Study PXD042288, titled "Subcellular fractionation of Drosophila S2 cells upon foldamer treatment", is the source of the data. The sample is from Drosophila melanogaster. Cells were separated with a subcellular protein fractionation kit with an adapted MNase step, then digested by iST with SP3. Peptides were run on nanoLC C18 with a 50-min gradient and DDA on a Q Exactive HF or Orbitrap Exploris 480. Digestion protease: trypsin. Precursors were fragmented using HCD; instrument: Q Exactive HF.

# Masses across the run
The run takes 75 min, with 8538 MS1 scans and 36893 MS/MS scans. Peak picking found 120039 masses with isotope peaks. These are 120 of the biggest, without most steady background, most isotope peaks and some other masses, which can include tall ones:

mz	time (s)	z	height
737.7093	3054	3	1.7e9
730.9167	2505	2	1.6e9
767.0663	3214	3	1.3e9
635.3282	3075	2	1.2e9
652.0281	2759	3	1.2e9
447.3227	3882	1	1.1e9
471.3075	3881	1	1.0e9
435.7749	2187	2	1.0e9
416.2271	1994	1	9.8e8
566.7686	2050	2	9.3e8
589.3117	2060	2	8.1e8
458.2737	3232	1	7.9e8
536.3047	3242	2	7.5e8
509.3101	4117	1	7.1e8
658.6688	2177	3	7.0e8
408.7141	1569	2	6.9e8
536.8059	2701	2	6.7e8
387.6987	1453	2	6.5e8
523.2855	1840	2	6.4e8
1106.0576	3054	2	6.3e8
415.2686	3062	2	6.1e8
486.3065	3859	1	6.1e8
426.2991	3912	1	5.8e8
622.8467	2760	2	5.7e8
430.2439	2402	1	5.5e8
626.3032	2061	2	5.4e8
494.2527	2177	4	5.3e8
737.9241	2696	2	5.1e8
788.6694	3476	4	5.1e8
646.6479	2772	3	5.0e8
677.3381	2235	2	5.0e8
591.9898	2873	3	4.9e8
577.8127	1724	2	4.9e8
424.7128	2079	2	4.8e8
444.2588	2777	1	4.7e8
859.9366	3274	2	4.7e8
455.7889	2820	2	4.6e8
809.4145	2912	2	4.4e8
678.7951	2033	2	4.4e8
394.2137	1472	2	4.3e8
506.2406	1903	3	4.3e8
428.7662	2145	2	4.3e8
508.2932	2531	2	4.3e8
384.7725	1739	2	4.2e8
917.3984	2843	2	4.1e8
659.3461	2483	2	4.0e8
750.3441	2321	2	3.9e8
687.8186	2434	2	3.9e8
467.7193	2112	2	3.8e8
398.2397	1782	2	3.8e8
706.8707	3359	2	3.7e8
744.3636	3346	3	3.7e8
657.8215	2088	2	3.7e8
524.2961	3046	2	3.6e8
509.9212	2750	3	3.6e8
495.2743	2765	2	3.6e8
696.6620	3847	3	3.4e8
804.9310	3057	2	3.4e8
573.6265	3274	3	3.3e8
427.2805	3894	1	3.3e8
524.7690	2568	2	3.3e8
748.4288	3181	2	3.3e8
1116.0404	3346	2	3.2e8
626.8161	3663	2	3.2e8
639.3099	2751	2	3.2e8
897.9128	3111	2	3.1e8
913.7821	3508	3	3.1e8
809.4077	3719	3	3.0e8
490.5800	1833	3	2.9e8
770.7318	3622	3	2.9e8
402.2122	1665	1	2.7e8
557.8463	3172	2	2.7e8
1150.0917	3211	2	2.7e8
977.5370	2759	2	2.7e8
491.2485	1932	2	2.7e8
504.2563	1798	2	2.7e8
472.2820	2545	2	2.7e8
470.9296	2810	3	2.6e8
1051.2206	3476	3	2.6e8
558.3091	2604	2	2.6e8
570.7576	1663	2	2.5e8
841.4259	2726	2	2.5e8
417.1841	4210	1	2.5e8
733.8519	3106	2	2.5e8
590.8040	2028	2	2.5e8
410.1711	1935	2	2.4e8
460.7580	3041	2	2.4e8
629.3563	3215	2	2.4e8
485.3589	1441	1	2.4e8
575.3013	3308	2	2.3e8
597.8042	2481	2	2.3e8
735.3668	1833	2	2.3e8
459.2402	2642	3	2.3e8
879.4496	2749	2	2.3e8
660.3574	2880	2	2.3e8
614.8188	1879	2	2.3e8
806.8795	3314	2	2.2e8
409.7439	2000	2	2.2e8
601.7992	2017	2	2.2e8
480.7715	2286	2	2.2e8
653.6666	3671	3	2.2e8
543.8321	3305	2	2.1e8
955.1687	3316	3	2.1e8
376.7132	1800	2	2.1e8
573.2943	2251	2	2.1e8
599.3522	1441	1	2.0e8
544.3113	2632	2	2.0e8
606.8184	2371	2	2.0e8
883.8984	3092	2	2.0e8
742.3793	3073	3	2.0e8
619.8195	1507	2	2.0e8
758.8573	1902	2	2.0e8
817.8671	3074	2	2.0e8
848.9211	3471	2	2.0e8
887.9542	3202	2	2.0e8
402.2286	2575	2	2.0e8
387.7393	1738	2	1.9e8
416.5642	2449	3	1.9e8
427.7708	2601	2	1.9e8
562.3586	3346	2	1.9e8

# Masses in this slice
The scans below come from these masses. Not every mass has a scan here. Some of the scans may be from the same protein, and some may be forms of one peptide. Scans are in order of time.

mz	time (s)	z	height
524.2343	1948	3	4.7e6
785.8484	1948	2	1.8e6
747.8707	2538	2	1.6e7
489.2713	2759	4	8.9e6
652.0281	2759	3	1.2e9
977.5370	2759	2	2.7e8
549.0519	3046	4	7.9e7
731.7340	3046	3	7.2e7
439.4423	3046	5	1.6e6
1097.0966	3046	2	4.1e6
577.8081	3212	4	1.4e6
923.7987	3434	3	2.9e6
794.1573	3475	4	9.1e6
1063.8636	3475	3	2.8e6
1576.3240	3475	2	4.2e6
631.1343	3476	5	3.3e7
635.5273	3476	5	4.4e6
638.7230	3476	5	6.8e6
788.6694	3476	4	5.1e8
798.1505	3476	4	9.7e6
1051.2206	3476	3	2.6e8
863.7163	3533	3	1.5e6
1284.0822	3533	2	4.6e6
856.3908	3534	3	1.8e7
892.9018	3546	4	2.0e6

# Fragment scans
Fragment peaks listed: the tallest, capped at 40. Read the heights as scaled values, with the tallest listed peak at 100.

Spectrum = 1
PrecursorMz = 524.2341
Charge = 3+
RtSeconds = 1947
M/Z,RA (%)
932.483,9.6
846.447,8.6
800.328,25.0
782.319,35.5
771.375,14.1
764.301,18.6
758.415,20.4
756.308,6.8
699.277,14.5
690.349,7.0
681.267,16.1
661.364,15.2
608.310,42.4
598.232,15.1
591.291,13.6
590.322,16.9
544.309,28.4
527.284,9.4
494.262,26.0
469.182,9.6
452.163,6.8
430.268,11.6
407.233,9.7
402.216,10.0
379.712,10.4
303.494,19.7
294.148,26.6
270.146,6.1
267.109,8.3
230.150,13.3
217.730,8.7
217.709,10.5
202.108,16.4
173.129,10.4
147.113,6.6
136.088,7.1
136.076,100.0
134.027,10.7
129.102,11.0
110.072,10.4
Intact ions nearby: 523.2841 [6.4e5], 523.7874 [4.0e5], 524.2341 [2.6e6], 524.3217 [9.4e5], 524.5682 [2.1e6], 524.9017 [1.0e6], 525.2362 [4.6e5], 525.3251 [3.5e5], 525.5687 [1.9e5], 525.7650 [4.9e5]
Identified fragments: 147.113: y1 | 294.148: y2 | 407.233: y3 | 494.262: y4 | 608.310: y5 | 771.375: y6 | 469.182: b4 | 598.232: b5 | 699.277: b6 | 800.328: b7 | 129.102: y1-H2O | 230.150: y2-CH4SO | 430.268: y4-CH4SO | 544.309: y5-CH4SO | 591.291: y5-NH3 | 681.267: b6-H2O | 782.319: b7-H2O | 134.027: a1 | 267.109: int(HE) | 110.072: H immonium | 136.076: Y immonium
Likeliest peptide: C[+58.0055]GIHETTYNSIM[+15.9949]K 0.90

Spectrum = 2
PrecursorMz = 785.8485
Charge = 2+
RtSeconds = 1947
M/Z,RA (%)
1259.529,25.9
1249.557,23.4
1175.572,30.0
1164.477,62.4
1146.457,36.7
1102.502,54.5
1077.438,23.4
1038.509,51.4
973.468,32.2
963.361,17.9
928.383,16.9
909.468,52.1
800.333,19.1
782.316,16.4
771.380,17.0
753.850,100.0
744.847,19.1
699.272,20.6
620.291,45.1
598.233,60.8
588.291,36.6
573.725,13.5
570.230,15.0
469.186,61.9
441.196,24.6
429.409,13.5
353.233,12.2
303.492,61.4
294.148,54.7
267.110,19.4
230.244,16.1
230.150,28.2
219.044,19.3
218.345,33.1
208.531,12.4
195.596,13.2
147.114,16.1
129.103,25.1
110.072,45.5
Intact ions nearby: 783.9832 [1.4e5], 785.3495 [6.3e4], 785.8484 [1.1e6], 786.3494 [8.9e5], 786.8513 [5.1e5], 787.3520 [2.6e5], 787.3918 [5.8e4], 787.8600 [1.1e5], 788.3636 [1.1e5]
The same neutral mass as scan 1, at another charge and at about the same time. Recurring here: scan 1's b4, b5, b6, b7, y1, y2 and y6.
Identified fragments: 147.114: y1 | 294.148: y2 | 771.380: y6 | 973.468: y8 | 1102.502: y9 | 620.291: y10++ | 219.044: b2 | 469.186: b4 | 598.233: b5 | 699.272: b6 | 800.333: b7 | 1077.438: b9 | 1164.477: b10 | 129.103: y1-H2O | 230.150: y2-CH4SO | 909.468: y8-CH4SO | 1038.509: y9-CH4SO | 1175.572: y10-CH4SO | 588.291: y10-CH4SO++ | 782.316: b7-H2O | 1146.457: b10-H2O | 573.725: b10-H2O++ | 1259.529: b11-H2O | 441.196: a4 | 753.850: precursor-CH4SO++ | 267.110: int(HE) | 110.072: H immonium
Likeliest peptide: C[+58.0055]GIHETTYNSIM[+15.9949]K 0.90

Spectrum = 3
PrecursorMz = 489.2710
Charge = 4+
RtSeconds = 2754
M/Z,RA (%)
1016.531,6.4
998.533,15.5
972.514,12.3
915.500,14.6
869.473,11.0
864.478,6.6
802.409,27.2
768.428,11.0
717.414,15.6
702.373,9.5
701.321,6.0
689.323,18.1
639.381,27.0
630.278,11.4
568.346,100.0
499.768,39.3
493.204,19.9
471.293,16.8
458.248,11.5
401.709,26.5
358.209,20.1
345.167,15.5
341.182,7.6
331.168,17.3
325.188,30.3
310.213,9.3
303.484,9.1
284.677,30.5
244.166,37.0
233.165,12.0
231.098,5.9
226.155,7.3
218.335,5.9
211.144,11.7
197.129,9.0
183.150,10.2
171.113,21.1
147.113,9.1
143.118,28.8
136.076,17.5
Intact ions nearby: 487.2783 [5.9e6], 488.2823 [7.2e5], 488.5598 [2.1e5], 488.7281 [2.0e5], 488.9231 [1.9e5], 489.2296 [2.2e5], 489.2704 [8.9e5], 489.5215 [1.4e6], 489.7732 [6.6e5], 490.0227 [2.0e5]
Identified fragments: 147.113: y1 | 244.166: y2 | 358.209: y3 | 471.293: y4 | 568.346: y5 | 284.677: y5++ | 639.381: y6 | 768.428: y7 | 869.473: y8 | 171.113: b2 | 972.514: b9 | 226.155: y2-H2O | 341.182: y3-NH3 | 143.118: a2 | 183.150: int(PL-CO) | 197.129: int(PV) | 211.144: int(PL) | 231.098: int(TE) | 310.213: int(PVL) | 325.188: int(PLN) | 493.204: int(PEEH) | 689.323: int(PEEHPV)
Likeliest peptide: VAPEEHPVLLTEAPLNPK 0.99

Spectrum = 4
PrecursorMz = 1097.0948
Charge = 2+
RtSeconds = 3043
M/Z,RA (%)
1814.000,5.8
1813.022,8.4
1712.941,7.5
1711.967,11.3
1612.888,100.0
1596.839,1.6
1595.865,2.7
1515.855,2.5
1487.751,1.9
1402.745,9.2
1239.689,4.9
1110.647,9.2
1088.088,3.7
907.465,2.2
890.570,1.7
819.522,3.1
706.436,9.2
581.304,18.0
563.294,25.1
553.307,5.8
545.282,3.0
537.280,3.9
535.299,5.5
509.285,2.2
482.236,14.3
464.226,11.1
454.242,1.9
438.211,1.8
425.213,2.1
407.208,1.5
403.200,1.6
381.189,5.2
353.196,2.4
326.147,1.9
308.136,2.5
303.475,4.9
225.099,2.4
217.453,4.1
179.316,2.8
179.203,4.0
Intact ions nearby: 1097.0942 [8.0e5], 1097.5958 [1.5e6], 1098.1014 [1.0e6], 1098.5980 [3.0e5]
Identified fragments: 706.436: y6 | 819.522: y7 | 890.570: y8 | 1110.647: y10 | 1239.689: y11 | 1402.745: y12 | 1515.855: y13 | 1612.888: y14 | 1711.967: y15 | 1813.022: y16 | 381.189: b4 | 482.236: b5 | 581.304: b6 | 1487.751: b14 | 1595.865: y14-NH3 | 464.226: b5-H2O | 563.294: b6-H2O | 353.196: a4 | 454.242: a5 | 553.307: a6 | 1088.088: precursor-H2O++ | 225.099: int(SH) | 308.136: int(SHT-H2O) | 326.147: int(SHT) | 425.213: int(VSHT)
Likeliest peptide: GVSHTVPIYEGYALPHAILR 0.99

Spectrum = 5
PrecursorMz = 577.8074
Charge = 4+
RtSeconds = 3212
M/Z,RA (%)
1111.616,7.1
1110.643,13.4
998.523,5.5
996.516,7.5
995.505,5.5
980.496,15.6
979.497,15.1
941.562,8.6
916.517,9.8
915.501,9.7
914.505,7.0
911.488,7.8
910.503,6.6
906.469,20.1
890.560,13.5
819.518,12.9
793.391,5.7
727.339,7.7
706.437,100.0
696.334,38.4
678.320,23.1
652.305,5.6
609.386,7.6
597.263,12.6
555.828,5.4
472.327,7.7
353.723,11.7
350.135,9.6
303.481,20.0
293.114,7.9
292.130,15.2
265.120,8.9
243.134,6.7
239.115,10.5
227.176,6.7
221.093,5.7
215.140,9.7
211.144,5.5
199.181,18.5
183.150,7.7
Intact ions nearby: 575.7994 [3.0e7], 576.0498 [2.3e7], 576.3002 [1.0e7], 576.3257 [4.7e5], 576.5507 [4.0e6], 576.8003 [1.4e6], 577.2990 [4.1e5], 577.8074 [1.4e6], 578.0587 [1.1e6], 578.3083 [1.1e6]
Compared with scan 4, the neutral mass is about 115.03 Da heavier. Shared peaks include that scan's y6, y7, y8 and y10. Moved by the same mass: scan 4's b5 to 597.263 (b6 here), b6 to 696.334 (b7 here).
Identified fragments: 472.327: y4 | 609.386: y5 | 706.437: y6 | 353.723: y6++ | 819.518: y7 | 890.560: y8 | 1110.643: y10 | 555.828: y10++ | 597.263: b6 | 696.334: b7 | 793.391: b8 | 906.469: b9 | 678.320: b7-H2O | 183.150: int(PI-CO) | 199.181: int(IL-CO) | 211.144: int(PI) | 221.093: int(GY) | 227.176: int(IL) | 239.115: int(HT) | 265.120: int(YE-CO) | 292.130: int(GYA) | 293.114: int(YE) | 350.135: int(YEG)
Likeliest peptide: DGVSHTVPIYEGYALPHAILR 0.99

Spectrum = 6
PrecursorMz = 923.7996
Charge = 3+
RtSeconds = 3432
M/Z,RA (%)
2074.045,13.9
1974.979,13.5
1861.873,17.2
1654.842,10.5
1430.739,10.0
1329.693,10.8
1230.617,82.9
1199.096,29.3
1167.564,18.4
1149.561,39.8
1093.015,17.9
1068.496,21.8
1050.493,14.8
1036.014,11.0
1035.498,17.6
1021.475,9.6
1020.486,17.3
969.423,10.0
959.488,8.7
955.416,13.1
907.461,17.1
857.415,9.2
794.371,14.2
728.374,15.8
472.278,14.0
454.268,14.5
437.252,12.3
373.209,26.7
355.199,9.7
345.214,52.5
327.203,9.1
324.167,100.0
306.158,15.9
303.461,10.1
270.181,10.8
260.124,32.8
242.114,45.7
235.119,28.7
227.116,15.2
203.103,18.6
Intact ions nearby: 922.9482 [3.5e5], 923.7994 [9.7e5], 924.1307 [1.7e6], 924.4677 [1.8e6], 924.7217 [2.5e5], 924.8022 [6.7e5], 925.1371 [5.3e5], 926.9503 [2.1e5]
Identified fragments: 227.116: y2 | 324.167: y3 | 437.252: y4 | 728.374: y7 | 857.415: y8 | 1020.486: y9 | 1230.617: y11 | 1329.693: y12 | 1430.739: y13 | 1654.842: y15 | 1035.498: y20++ | 1093.015: y21++ | 1149.561: y22++ | 1199.096: y23++ | 203.103: b2 | 260.124: b3 | 373.209: b4 | 472.278: b5 | 306.158: y3-H2O | 242.114: b3-H2O | 355.199: b4-H2O | 454.268: b5-H2O | 345.214: a4 | 235.119: int(PH) | 270.181: int(GIV)
Likeliest peptide: TTGIVLDSGDGVSHTVPIYEGYALPHA 0.99

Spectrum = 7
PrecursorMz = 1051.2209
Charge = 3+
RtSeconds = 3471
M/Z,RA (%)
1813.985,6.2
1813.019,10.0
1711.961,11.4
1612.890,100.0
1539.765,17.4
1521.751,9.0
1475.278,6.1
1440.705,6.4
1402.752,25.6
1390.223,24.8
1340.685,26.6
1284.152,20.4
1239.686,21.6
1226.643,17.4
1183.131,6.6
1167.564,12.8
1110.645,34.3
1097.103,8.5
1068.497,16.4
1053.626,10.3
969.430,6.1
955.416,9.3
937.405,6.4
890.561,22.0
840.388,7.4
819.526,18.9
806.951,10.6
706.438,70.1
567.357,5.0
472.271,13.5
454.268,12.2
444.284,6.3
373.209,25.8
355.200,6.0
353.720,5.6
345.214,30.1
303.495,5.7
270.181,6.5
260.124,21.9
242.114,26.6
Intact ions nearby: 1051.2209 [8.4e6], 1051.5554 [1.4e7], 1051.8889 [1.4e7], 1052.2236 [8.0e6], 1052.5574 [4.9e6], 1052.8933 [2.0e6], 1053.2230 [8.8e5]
Compared with scan 6, this peptide measures about 382.26 Da heavier. The peaks in common include scan 6's b3, b4 and b5. Moved by the same mass: that scan's y3 to 706.438 (y6 here), y4 to 819.526 (y7 here), y7 to 1110.645 (y10 here), y8 to 1239.686 (y11 here), y9 to 1402.752 (y12 here).
Identified fragments: 706.438: y6 | 353.720: y6++ | 819.526: y7 | 890.561: y8 | 1053.626: y9 | 1110.645: y10 | 1239.686: y11 | 1402.752: y12 | 1612.890: y14 | 806.951: y14++ | 1711.961: y15 | 1813.019: y16 | 1097.103: y20++ | 1183.131: y22++ | 1226.643: y23++ | 1284.152: y24++ | 1390.223: y26++ | 1475.278: y28++ | 260.124: b3 | 373.209: b4 | 472.271: b5 | 1440.705: b15 | 1539.765: b16 | 1340.685: b26++ | 345.214: y6-NH3++ | 242.114: b3-H2O | 355.200: b4-H2O | 454.268: b5-H2O | 567.357: b6-H2O | 1521.751: b16-H2O | 444.284: a5 | 270.181: int(GIV)
Likeliest peptide: TTGIVLDSGDGVSHTVPIYEGYALPHAILR 0.99

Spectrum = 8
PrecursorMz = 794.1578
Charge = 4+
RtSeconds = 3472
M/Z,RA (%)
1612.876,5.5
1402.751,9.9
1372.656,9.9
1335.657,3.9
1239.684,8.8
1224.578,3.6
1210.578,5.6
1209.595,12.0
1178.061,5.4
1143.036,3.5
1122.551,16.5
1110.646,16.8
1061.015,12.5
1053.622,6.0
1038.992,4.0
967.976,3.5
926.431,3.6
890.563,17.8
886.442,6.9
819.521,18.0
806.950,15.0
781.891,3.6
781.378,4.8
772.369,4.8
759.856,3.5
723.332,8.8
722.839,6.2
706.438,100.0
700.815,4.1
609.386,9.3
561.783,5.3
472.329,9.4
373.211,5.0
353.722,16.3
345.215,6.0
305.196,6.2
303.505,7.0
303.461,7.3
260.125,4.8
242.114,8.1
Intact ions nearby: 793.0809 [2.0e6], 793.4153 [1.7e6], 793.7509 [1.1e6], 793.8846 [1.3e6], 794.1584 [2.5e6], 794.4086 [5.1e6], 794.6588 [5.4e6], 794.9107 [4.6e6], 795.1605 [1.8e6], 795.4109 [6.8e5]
Identified fragments: 472.329: y4 | 609.386: y5 | 305.196: y5++ | 706.438: y6 | 353.722: y6++ | 819.521: y7 | 890.563: y8 | 1053.622: y9 | 1110.646: y10 | 1239.684: y11 | 1402.751: y12 | 1612.876: y14 | 806.950: y14++ | 260.125: b3 | 373.211: b4 | 1224.578: b13 | 781.378: b16++ | 886.442: b18++ | 967.976: b19++ | 1061.015: b21++ | 1178.061: b23++ | 345.215: y6-NH3++ | 242.114: b3-H2O | 722.839: b15-H2O++ | 772.369: b16-H2O++ | 723.332: int(PIYEGY)
Likeliest peptide: TTGIVLDSGDGVSHTVPIYEGYALPHAILR and a sodium ion in place of a proton (+21.982 Da), position not fixed by the fragments 0.40

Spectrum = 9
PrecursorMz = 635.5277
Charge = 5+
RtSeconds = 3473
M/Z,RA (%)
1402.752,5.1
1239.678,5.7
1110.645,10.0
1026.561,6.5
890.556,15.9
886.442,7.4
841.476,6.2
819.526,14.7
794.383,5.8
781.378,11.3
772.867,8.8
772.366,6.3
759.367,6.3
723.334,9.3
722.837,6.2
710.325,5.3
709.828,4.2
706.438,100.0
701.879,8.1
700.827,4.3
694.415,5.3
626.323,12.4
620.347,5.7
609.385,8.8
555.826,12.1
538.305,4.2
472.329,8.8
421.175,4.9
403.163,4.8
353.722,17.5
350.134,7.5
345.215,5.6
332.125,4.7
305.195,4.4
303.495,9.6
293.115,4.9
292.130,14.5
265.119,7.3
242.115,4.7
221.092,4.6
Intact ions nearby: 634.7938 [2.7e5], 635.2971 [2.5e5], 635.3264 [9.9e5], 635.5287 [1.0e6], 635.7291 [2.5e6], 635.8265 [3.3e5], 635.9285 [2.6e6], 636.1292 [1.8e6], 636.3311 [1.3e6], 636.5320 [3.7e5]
Identified fragments: 472.329: y4 | 609.385: y5 | 305.195: y5++ | 706.438: y6 | 353.722: y6++ | 819.526: y7 | 890.556: y8 | 1110.645: y10 | 555.826: y10++ | 1239.678: y11 | 620.347: y11++ | 1402.752: y12 | 701.879: y12++ | 538.305: y14+++ | 781.378: b16++ | 886.442: b18++ | 242.115: b3-H2O | 722.837: b15-H2O++ | 772.366: b16-H2O++ | 221.092: int(GY) | 265.119: int(YE-CO) | 292.130: int(GYA) | 293.115: int(YE) | 332.125: int(YEG-H2O) | 350.134: int(YEG) | 421.175: int(EGYA) | 723.334: int(PIYEGY) | 772.867: b16-H2O++ isotope
Likeliest peptide: TTGIVLDSGDGVSHTVPIYEGYALPHAILR plus a sodium ion in place of a proton (+21.982 Da), site not determined 0.40

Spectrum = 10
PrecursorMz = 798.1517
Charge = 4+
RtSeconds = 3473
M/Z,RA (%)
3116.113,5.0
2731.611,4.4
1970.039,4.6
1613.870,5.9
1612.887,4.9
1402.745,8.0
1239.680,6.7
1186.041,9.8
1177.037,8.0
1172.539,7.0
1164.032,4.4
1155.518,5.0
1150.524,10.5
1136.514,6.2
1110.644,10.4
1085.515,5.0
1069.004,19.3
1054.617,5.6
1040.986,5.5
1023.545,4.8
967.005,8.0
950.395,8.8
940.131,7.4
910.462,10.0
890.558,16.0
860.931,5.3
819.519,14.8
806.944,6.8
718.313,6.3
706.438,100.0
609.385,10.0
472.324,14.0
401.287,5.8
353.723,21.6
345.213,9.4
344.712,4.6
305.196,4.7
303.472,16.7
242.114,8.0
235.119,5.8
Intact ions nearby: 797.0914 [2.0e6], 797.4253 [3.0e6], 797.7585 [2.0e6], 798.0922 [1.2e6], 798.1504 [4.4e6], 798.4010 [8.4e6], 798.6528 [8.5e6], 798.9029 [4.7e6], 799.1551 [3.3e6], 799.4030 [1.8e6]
Identified fragments: 401.287: y3 | 472.324: y4 | 609.385: y5 | 305.196: y5++ | 706.438: y6 | 353.723: y6++ | 819.519: y7 | 890.558: y8 | 1110.644: y10 | 1239.680: y11 | 1402.745: y12 | 1612.887: y14 | 806.944: y14++ | 1069.004: b21++ | 1150.524: b22++ | 1186.041: b23++ | 345.213: y6-NH3++ | 242.114: b3-H2O | 1177.037: b23-H2O++ | 235.119: int(PH)
Likeliest peptide: TTGIVLDSGDGVSHTVPIYEGYALPHAILR and a calcium ion in place of two protons (+37.947 Da), position not fixed by the fragments 0.40

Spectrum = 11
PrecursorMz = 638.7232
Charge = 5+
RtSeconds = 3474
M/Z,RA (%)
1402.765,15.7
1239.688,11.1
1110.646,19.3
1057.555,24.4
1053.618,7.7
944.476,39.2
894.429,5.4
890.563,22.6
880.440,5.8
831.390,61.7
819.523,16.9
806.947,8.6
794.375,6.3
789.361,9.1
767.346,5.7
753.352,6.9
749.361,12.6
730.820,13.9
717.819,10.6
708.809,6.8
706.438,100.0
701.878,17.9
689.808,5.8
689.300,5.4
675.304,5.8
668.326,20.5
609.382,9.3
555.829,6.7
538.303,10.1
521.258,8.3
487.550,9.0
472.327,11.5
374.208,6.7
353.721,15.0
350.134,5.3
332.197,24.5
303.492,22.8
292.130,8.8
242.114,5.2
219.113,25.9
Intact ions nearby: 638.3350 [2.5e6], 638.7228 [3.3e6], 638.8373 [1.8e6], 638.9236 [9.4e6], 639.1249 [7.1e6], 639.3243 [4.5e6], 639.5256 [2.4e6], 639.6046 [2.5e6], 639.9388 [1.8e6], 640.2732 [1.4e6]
Identified fragments: 472.327: y4 | 609.382: y5 | 706.438: y6 | 353.721: y6++ | 819.523: y7 | 890.563: y8 | 1053.618: y9 | 1110.646: y10 | 555.829: y10++ | 1239.688: y11 | 1402.765: y12 | 701.878: y12++ | 806.947: y14++ | 538.303: y14+++ | 689.300: b14++ | 789.361: b16++ | 894.429: b18++ | 242.114: b3-H2O | 730.820: b15-H2O++ | 292.130: int(GYA) | 350.134: int(YEG) | 374.208: int(PIY)
Likeliest peptide: TTGIVLDSGDGVSHTVPIYEGYALPHAILR and a calcium ion in place of two protons (+37.947 Da), position not fixed by the fragments 0.40

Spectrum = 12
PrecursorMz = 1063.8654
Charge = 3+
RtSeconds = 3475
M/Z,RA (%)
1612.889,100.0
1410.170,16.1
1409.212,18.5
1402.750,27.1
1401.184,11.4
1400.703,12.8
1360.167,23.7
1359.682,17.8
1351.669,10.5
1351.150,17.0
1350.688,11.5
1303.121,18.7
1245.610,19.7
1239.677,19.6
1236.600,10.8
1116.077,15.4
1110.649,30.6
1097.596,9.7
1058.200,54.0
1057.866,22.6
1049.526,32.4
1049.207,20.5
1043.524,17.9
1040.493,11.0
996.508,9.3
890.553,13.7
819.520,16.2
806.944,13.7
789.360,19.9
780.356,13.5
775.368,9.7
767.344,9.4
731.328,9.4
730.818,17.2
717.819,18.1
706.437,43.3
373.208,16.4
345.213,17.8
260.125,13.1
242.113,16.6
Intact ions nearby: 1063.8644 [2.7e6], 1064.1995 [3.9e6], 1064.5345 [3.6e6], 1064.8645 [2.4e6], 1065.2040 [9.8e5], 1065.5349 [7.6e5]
Identified fragments: 706.437: y6 | 819.520: y7 | 890.553: y8 | 1110.649: y10 | 1239.677: y11 | 1402.750: y12 | 1612.889: y14 | 806.944: y14++ | 1245.610: y23++ | 1303.121: y24++ | 1359.682: y25++ | 1409.212: y26++ | 996.508: y28+++ | 260.125: b3 | 373.208: b4 | 789.360: b16++ | 1040.493: b20++ | 345.213: y6-NH3++ | 1236.600: y23-H2O++ | 1351.150: y25-NH3++ | 1400.703: y26-NH3++ | 242.113: b3-H2O | 730.818: b15-H2O++ | 780.356: b16-H2O++ | 1057.866: precursor-H2O+++ | 1058.200: precursor-NH3+++
Likeliest peptide: TTGIVLDSGDGVSHTVPIYEGYALPHAILR plus a calcium ion in place of two protons (+37.947 Da), site not determined 0.40

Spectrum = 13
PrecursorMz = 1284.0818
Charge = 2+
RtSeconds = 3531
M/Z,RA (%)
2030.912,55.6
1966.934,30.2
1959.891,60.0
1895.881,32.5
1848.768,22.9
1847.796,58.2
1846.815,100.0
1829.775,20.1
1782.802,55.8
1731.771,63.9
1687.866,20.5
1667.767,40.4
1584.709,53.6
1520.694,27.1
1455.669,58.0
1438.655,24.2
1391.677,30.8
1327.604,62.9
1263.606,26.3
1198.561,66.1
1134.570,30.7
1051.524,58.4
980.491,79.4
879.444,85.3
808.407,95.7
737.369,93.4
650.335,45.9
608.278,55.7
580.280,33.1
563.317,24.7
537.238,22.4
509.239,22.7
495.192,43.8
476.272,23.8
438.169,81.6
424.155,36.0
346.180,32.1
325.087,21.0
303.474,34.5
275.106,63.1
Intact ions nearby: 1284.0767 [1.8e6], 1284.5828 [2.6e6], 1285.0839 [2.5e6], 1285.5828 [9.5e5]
Identified fragments: 476.272: y4 | 650.335: y6 | 737.369: y7 | 808.407: y8 | 879.444: y9 | 980.491: y10 | 1051.524: y11 | 1198.561: y12 | 1327.604: y13 | 1455.669: y14 | 1584.709: y15 | 1731.771: y16 | 1846.815: y17 | 1959.891: y18 | 2030.912: y19 | 275.106: b2 | 438.169: b3 | 537.238: b4 | 608.278: b5 | 1134.570: y12-CH4SO | 1263.606: y13-CH4SO | 1782.802: y17-CH4SO | 1829.775: y17-NH3 | 1895.881: y18-CH4SO | 1966.934: y19-CH4SO | 580.280: a5 | 325.087: int(C[+58.0055]Y) | 424.155: int(C[+58.0055]YV) | 495.192: int(C[+58.0055]YVA)
Likeliest peptide: LC[+58.0055]YVALDFEQEM[+15.9949]ATAASSSSLEK 0.90

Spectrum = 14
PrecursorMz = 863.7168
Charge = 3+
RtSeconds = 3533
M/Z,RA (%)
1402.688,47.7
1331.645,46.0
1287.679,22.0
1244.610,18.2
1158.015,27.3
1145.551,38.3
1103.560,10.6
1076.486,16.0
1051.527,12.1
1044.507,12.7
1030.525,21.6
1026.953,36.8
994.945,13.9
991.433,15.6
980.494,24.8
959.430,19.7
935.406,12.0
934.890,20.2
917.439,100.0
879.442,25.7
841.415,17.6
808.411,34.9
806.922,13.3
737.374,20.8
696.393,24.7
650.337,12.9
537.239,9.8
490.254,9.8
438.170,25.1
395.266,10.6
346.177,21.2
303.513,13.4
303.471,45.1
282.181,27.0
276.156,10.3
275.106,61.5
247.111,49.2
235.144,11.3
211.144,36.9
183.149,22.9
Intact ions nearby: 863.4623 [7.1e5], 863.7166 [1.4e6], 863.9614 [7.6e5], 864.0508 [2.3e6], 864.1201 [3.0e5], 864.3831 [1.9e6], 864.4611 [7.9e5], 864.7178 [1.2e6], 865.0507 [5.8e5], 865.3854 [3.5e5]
Identified fragments: 276.156: y2 | 650.337: y6 | 737.374: y7 | 808.411: y8 | 879.442: y9 | 980.494: y10 | 1051.527: y11 | 934.890: y17++ | 991.433: y18++ | 1026.953: y19++ | 1076.486: y20++ | 1158.015: y21++ | 275.106: b2 | 438.170: b3 | 537.239: b4 | 247.111: a2
Likeliest peptide: LC[+58.0055]YVALDFEQEM[+15.9949]ATAASSSSLEK + a sodium ion in place of a proton (+21.982 Da) (site open) 0.40

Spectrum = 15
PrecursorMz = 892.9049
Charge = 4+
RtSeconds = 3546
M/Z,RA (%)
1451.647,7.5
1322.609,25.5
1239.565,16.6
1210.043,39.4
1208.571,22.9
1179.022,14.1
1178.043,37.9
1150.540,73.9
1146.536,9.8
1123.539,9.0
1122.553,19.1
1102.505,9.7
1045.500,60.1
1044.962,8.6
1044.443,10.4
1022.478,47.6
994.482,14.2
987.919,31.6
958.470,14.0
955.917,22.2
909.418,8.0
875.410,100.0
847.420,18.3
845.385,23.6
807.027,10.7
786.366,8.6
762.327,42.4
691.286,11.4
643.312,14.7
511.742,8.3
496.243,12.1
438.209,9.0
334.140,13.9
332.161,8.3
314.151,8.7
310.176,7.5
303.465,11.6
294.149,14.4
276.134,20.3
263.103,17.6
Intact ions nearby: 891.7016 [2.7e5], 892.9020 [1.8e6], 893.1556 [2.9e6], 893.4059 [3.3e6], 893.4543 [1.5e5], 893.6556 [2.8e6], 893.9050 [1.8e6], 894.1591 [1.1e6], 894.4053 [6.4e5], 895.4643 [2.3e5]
Identified fragments: 294.149: y2 | 1102.505: y9 | 1239.565: y10 | 987.919: y17++ | 1210.043: y21++ | 807.027: y21+++ | 691.286: b5 | 762.327: b6 | 875.410: b7 | 438.209: b7++ | 1022.478: b8 | 511.742: b8++ | 1150.540: b9 | 1178.043: y21-CH4SO++ | 955.917: b16-NH3++ | 847.420: a7 | 994.482: a8 | 276.134: int(FQ) | 314.151: int(PSF-H2O) | 332.161: int(PSF)
Likeliest peptide: FRC[+58.0055]PEALFQPSFLGM[+15.9949]EAC[+58.0055]GIHETTYNSIM[+15.9949]K 0.90

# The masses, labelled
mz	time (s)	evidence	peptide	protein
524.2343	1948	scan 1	C[+58.0055]GIHETTYNSIM[+15.9949]K	Act5C (or a close relative)
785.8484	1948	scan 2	C[+58.0055]GIHETTYNSIM[+15.9949]K	Act5C (or a close relative)
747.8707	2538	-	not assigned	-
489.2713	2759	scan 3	VAPEEHPVLLTEAPLNPK	Act5C (or a close relative)
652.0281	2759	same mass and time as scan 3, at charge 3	VAPEEHPVLLTEAPLNPK	Act5C (or a close relative)
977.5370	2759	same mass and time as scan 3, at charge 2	VAPEEHPVLLTEAPLNPK	Act5C (or a close relative)
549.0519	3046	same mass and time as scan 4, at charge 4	GVSHTVPIYEGYALPHAILR	Act5C (or a close relative)
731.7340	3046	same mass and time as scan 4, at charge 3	GVSHTVPIYEGYALPHAILR	Act5C (or a close relative)
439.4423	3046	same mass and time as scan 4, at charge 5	GVSHTVPIYEGYALPHAILR	Act5C (or a close relative)
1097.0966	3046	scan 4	GVSHTVPIYEGYALPHAILR	Act5C (or a close relative)
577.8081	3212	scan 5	DGVSHTVPIYEGYALPHAILR	Act5C (or a close relative)
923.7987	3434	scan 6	TTGIVLDSGDGVSHTVPIYEGYALPHA	Act5C (or a close relative)
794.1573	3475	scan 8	TTGIVLDSGDGVSHTVPIYEGYALPHAILR with a sodium ion in place of a proton (+21.982 Da) (unlocalised) (only a guess)	Act5C (or a close relative), if the peptide is right
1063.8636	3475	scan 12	TTGIVLDSGDGVSHTVPIYEGYALPHAILR, carrying a calcium ion in place of two protons (+37.947 Da) at an undetermined site (only a guess)	Act5C (or a close relative), if the peptide is right
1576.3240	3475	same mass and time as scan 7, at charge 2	TTGIVLDSGDGVSHTVPIYEGYALPHAILR	Act5C (or a close relative)
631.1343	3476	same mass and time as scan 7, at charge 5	TTGIVLDSGDGVSHTVPIYEGYALPHAILR	Act5C (or a close relative)
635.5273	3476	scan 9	TTGIVLDSGDGVSHTVPIYEGYALPHAILR, carrying a sodium ion in place of a proton (+21.982 Da) at an undetermined site (only a guess)	Act5C (or a close relative), if the peptide is right
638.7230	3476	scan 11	TTGIVLDSGDGVSHTVPIYEGYALPHAILR with a calcium ion in place of two protons (+37.947 Da); the site is not settled (only a guess)	Act5C (or a close relative), if the peptide is right
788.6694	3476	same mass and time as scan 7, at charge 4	TTGIVLDSGDGVSHTVPIYEGYALPHAILR	Act5C (or a close relative)
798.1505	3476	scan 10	TTGIVLDSGDGVSHTVPIYEGYALPHAILR + a calcium ion in place of two protons (+37.947 Da) (site open) (only a guess)	Act5C (or a close relative), if the peptide is right
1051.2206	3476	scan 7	TTGIVLDSGDGVSHTVPIYEGYALPHAILR	Act5C (or a close relative)
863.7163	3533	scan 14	LC[+58.0055]YVALDFEQEM[+15.9949]ATAASSSSLEK with a sodium ion in place of a proton (+21.982 Da); the site is not settled (only a guess)	Act5C (or a close relative), if the peptide is right
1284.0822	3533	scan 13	LC[+58.0055]YVALDFEQEM[+15.9949]ATAASSSSLEK	Act5C (or a close relative)
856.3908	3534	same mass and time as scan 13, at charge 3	LC[+58.0055]YVALDFEQEM[+15.9949]ATAASSSSLEK	Act5C (or a close relative)
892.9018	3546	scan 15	FRC[+58.0055]PEALFQPSFLGM[+15.9949]EAC[+58.0055]GIHETTYNSIM[+15.9949]K	Act5C

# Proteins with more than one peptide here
- Scans 1, 2, 3, 4, 5, 6, 7, 13 and 15: 8 peptides of Actin-5C (Act5C, P10987). These scans cover residues 97-114, 149-178, 217-239 and 256-285 of its 376 residues. 7 of the peptides could also come from a close relative. Scans 8, 9, 10, 11, 12 and 14 may belong here too.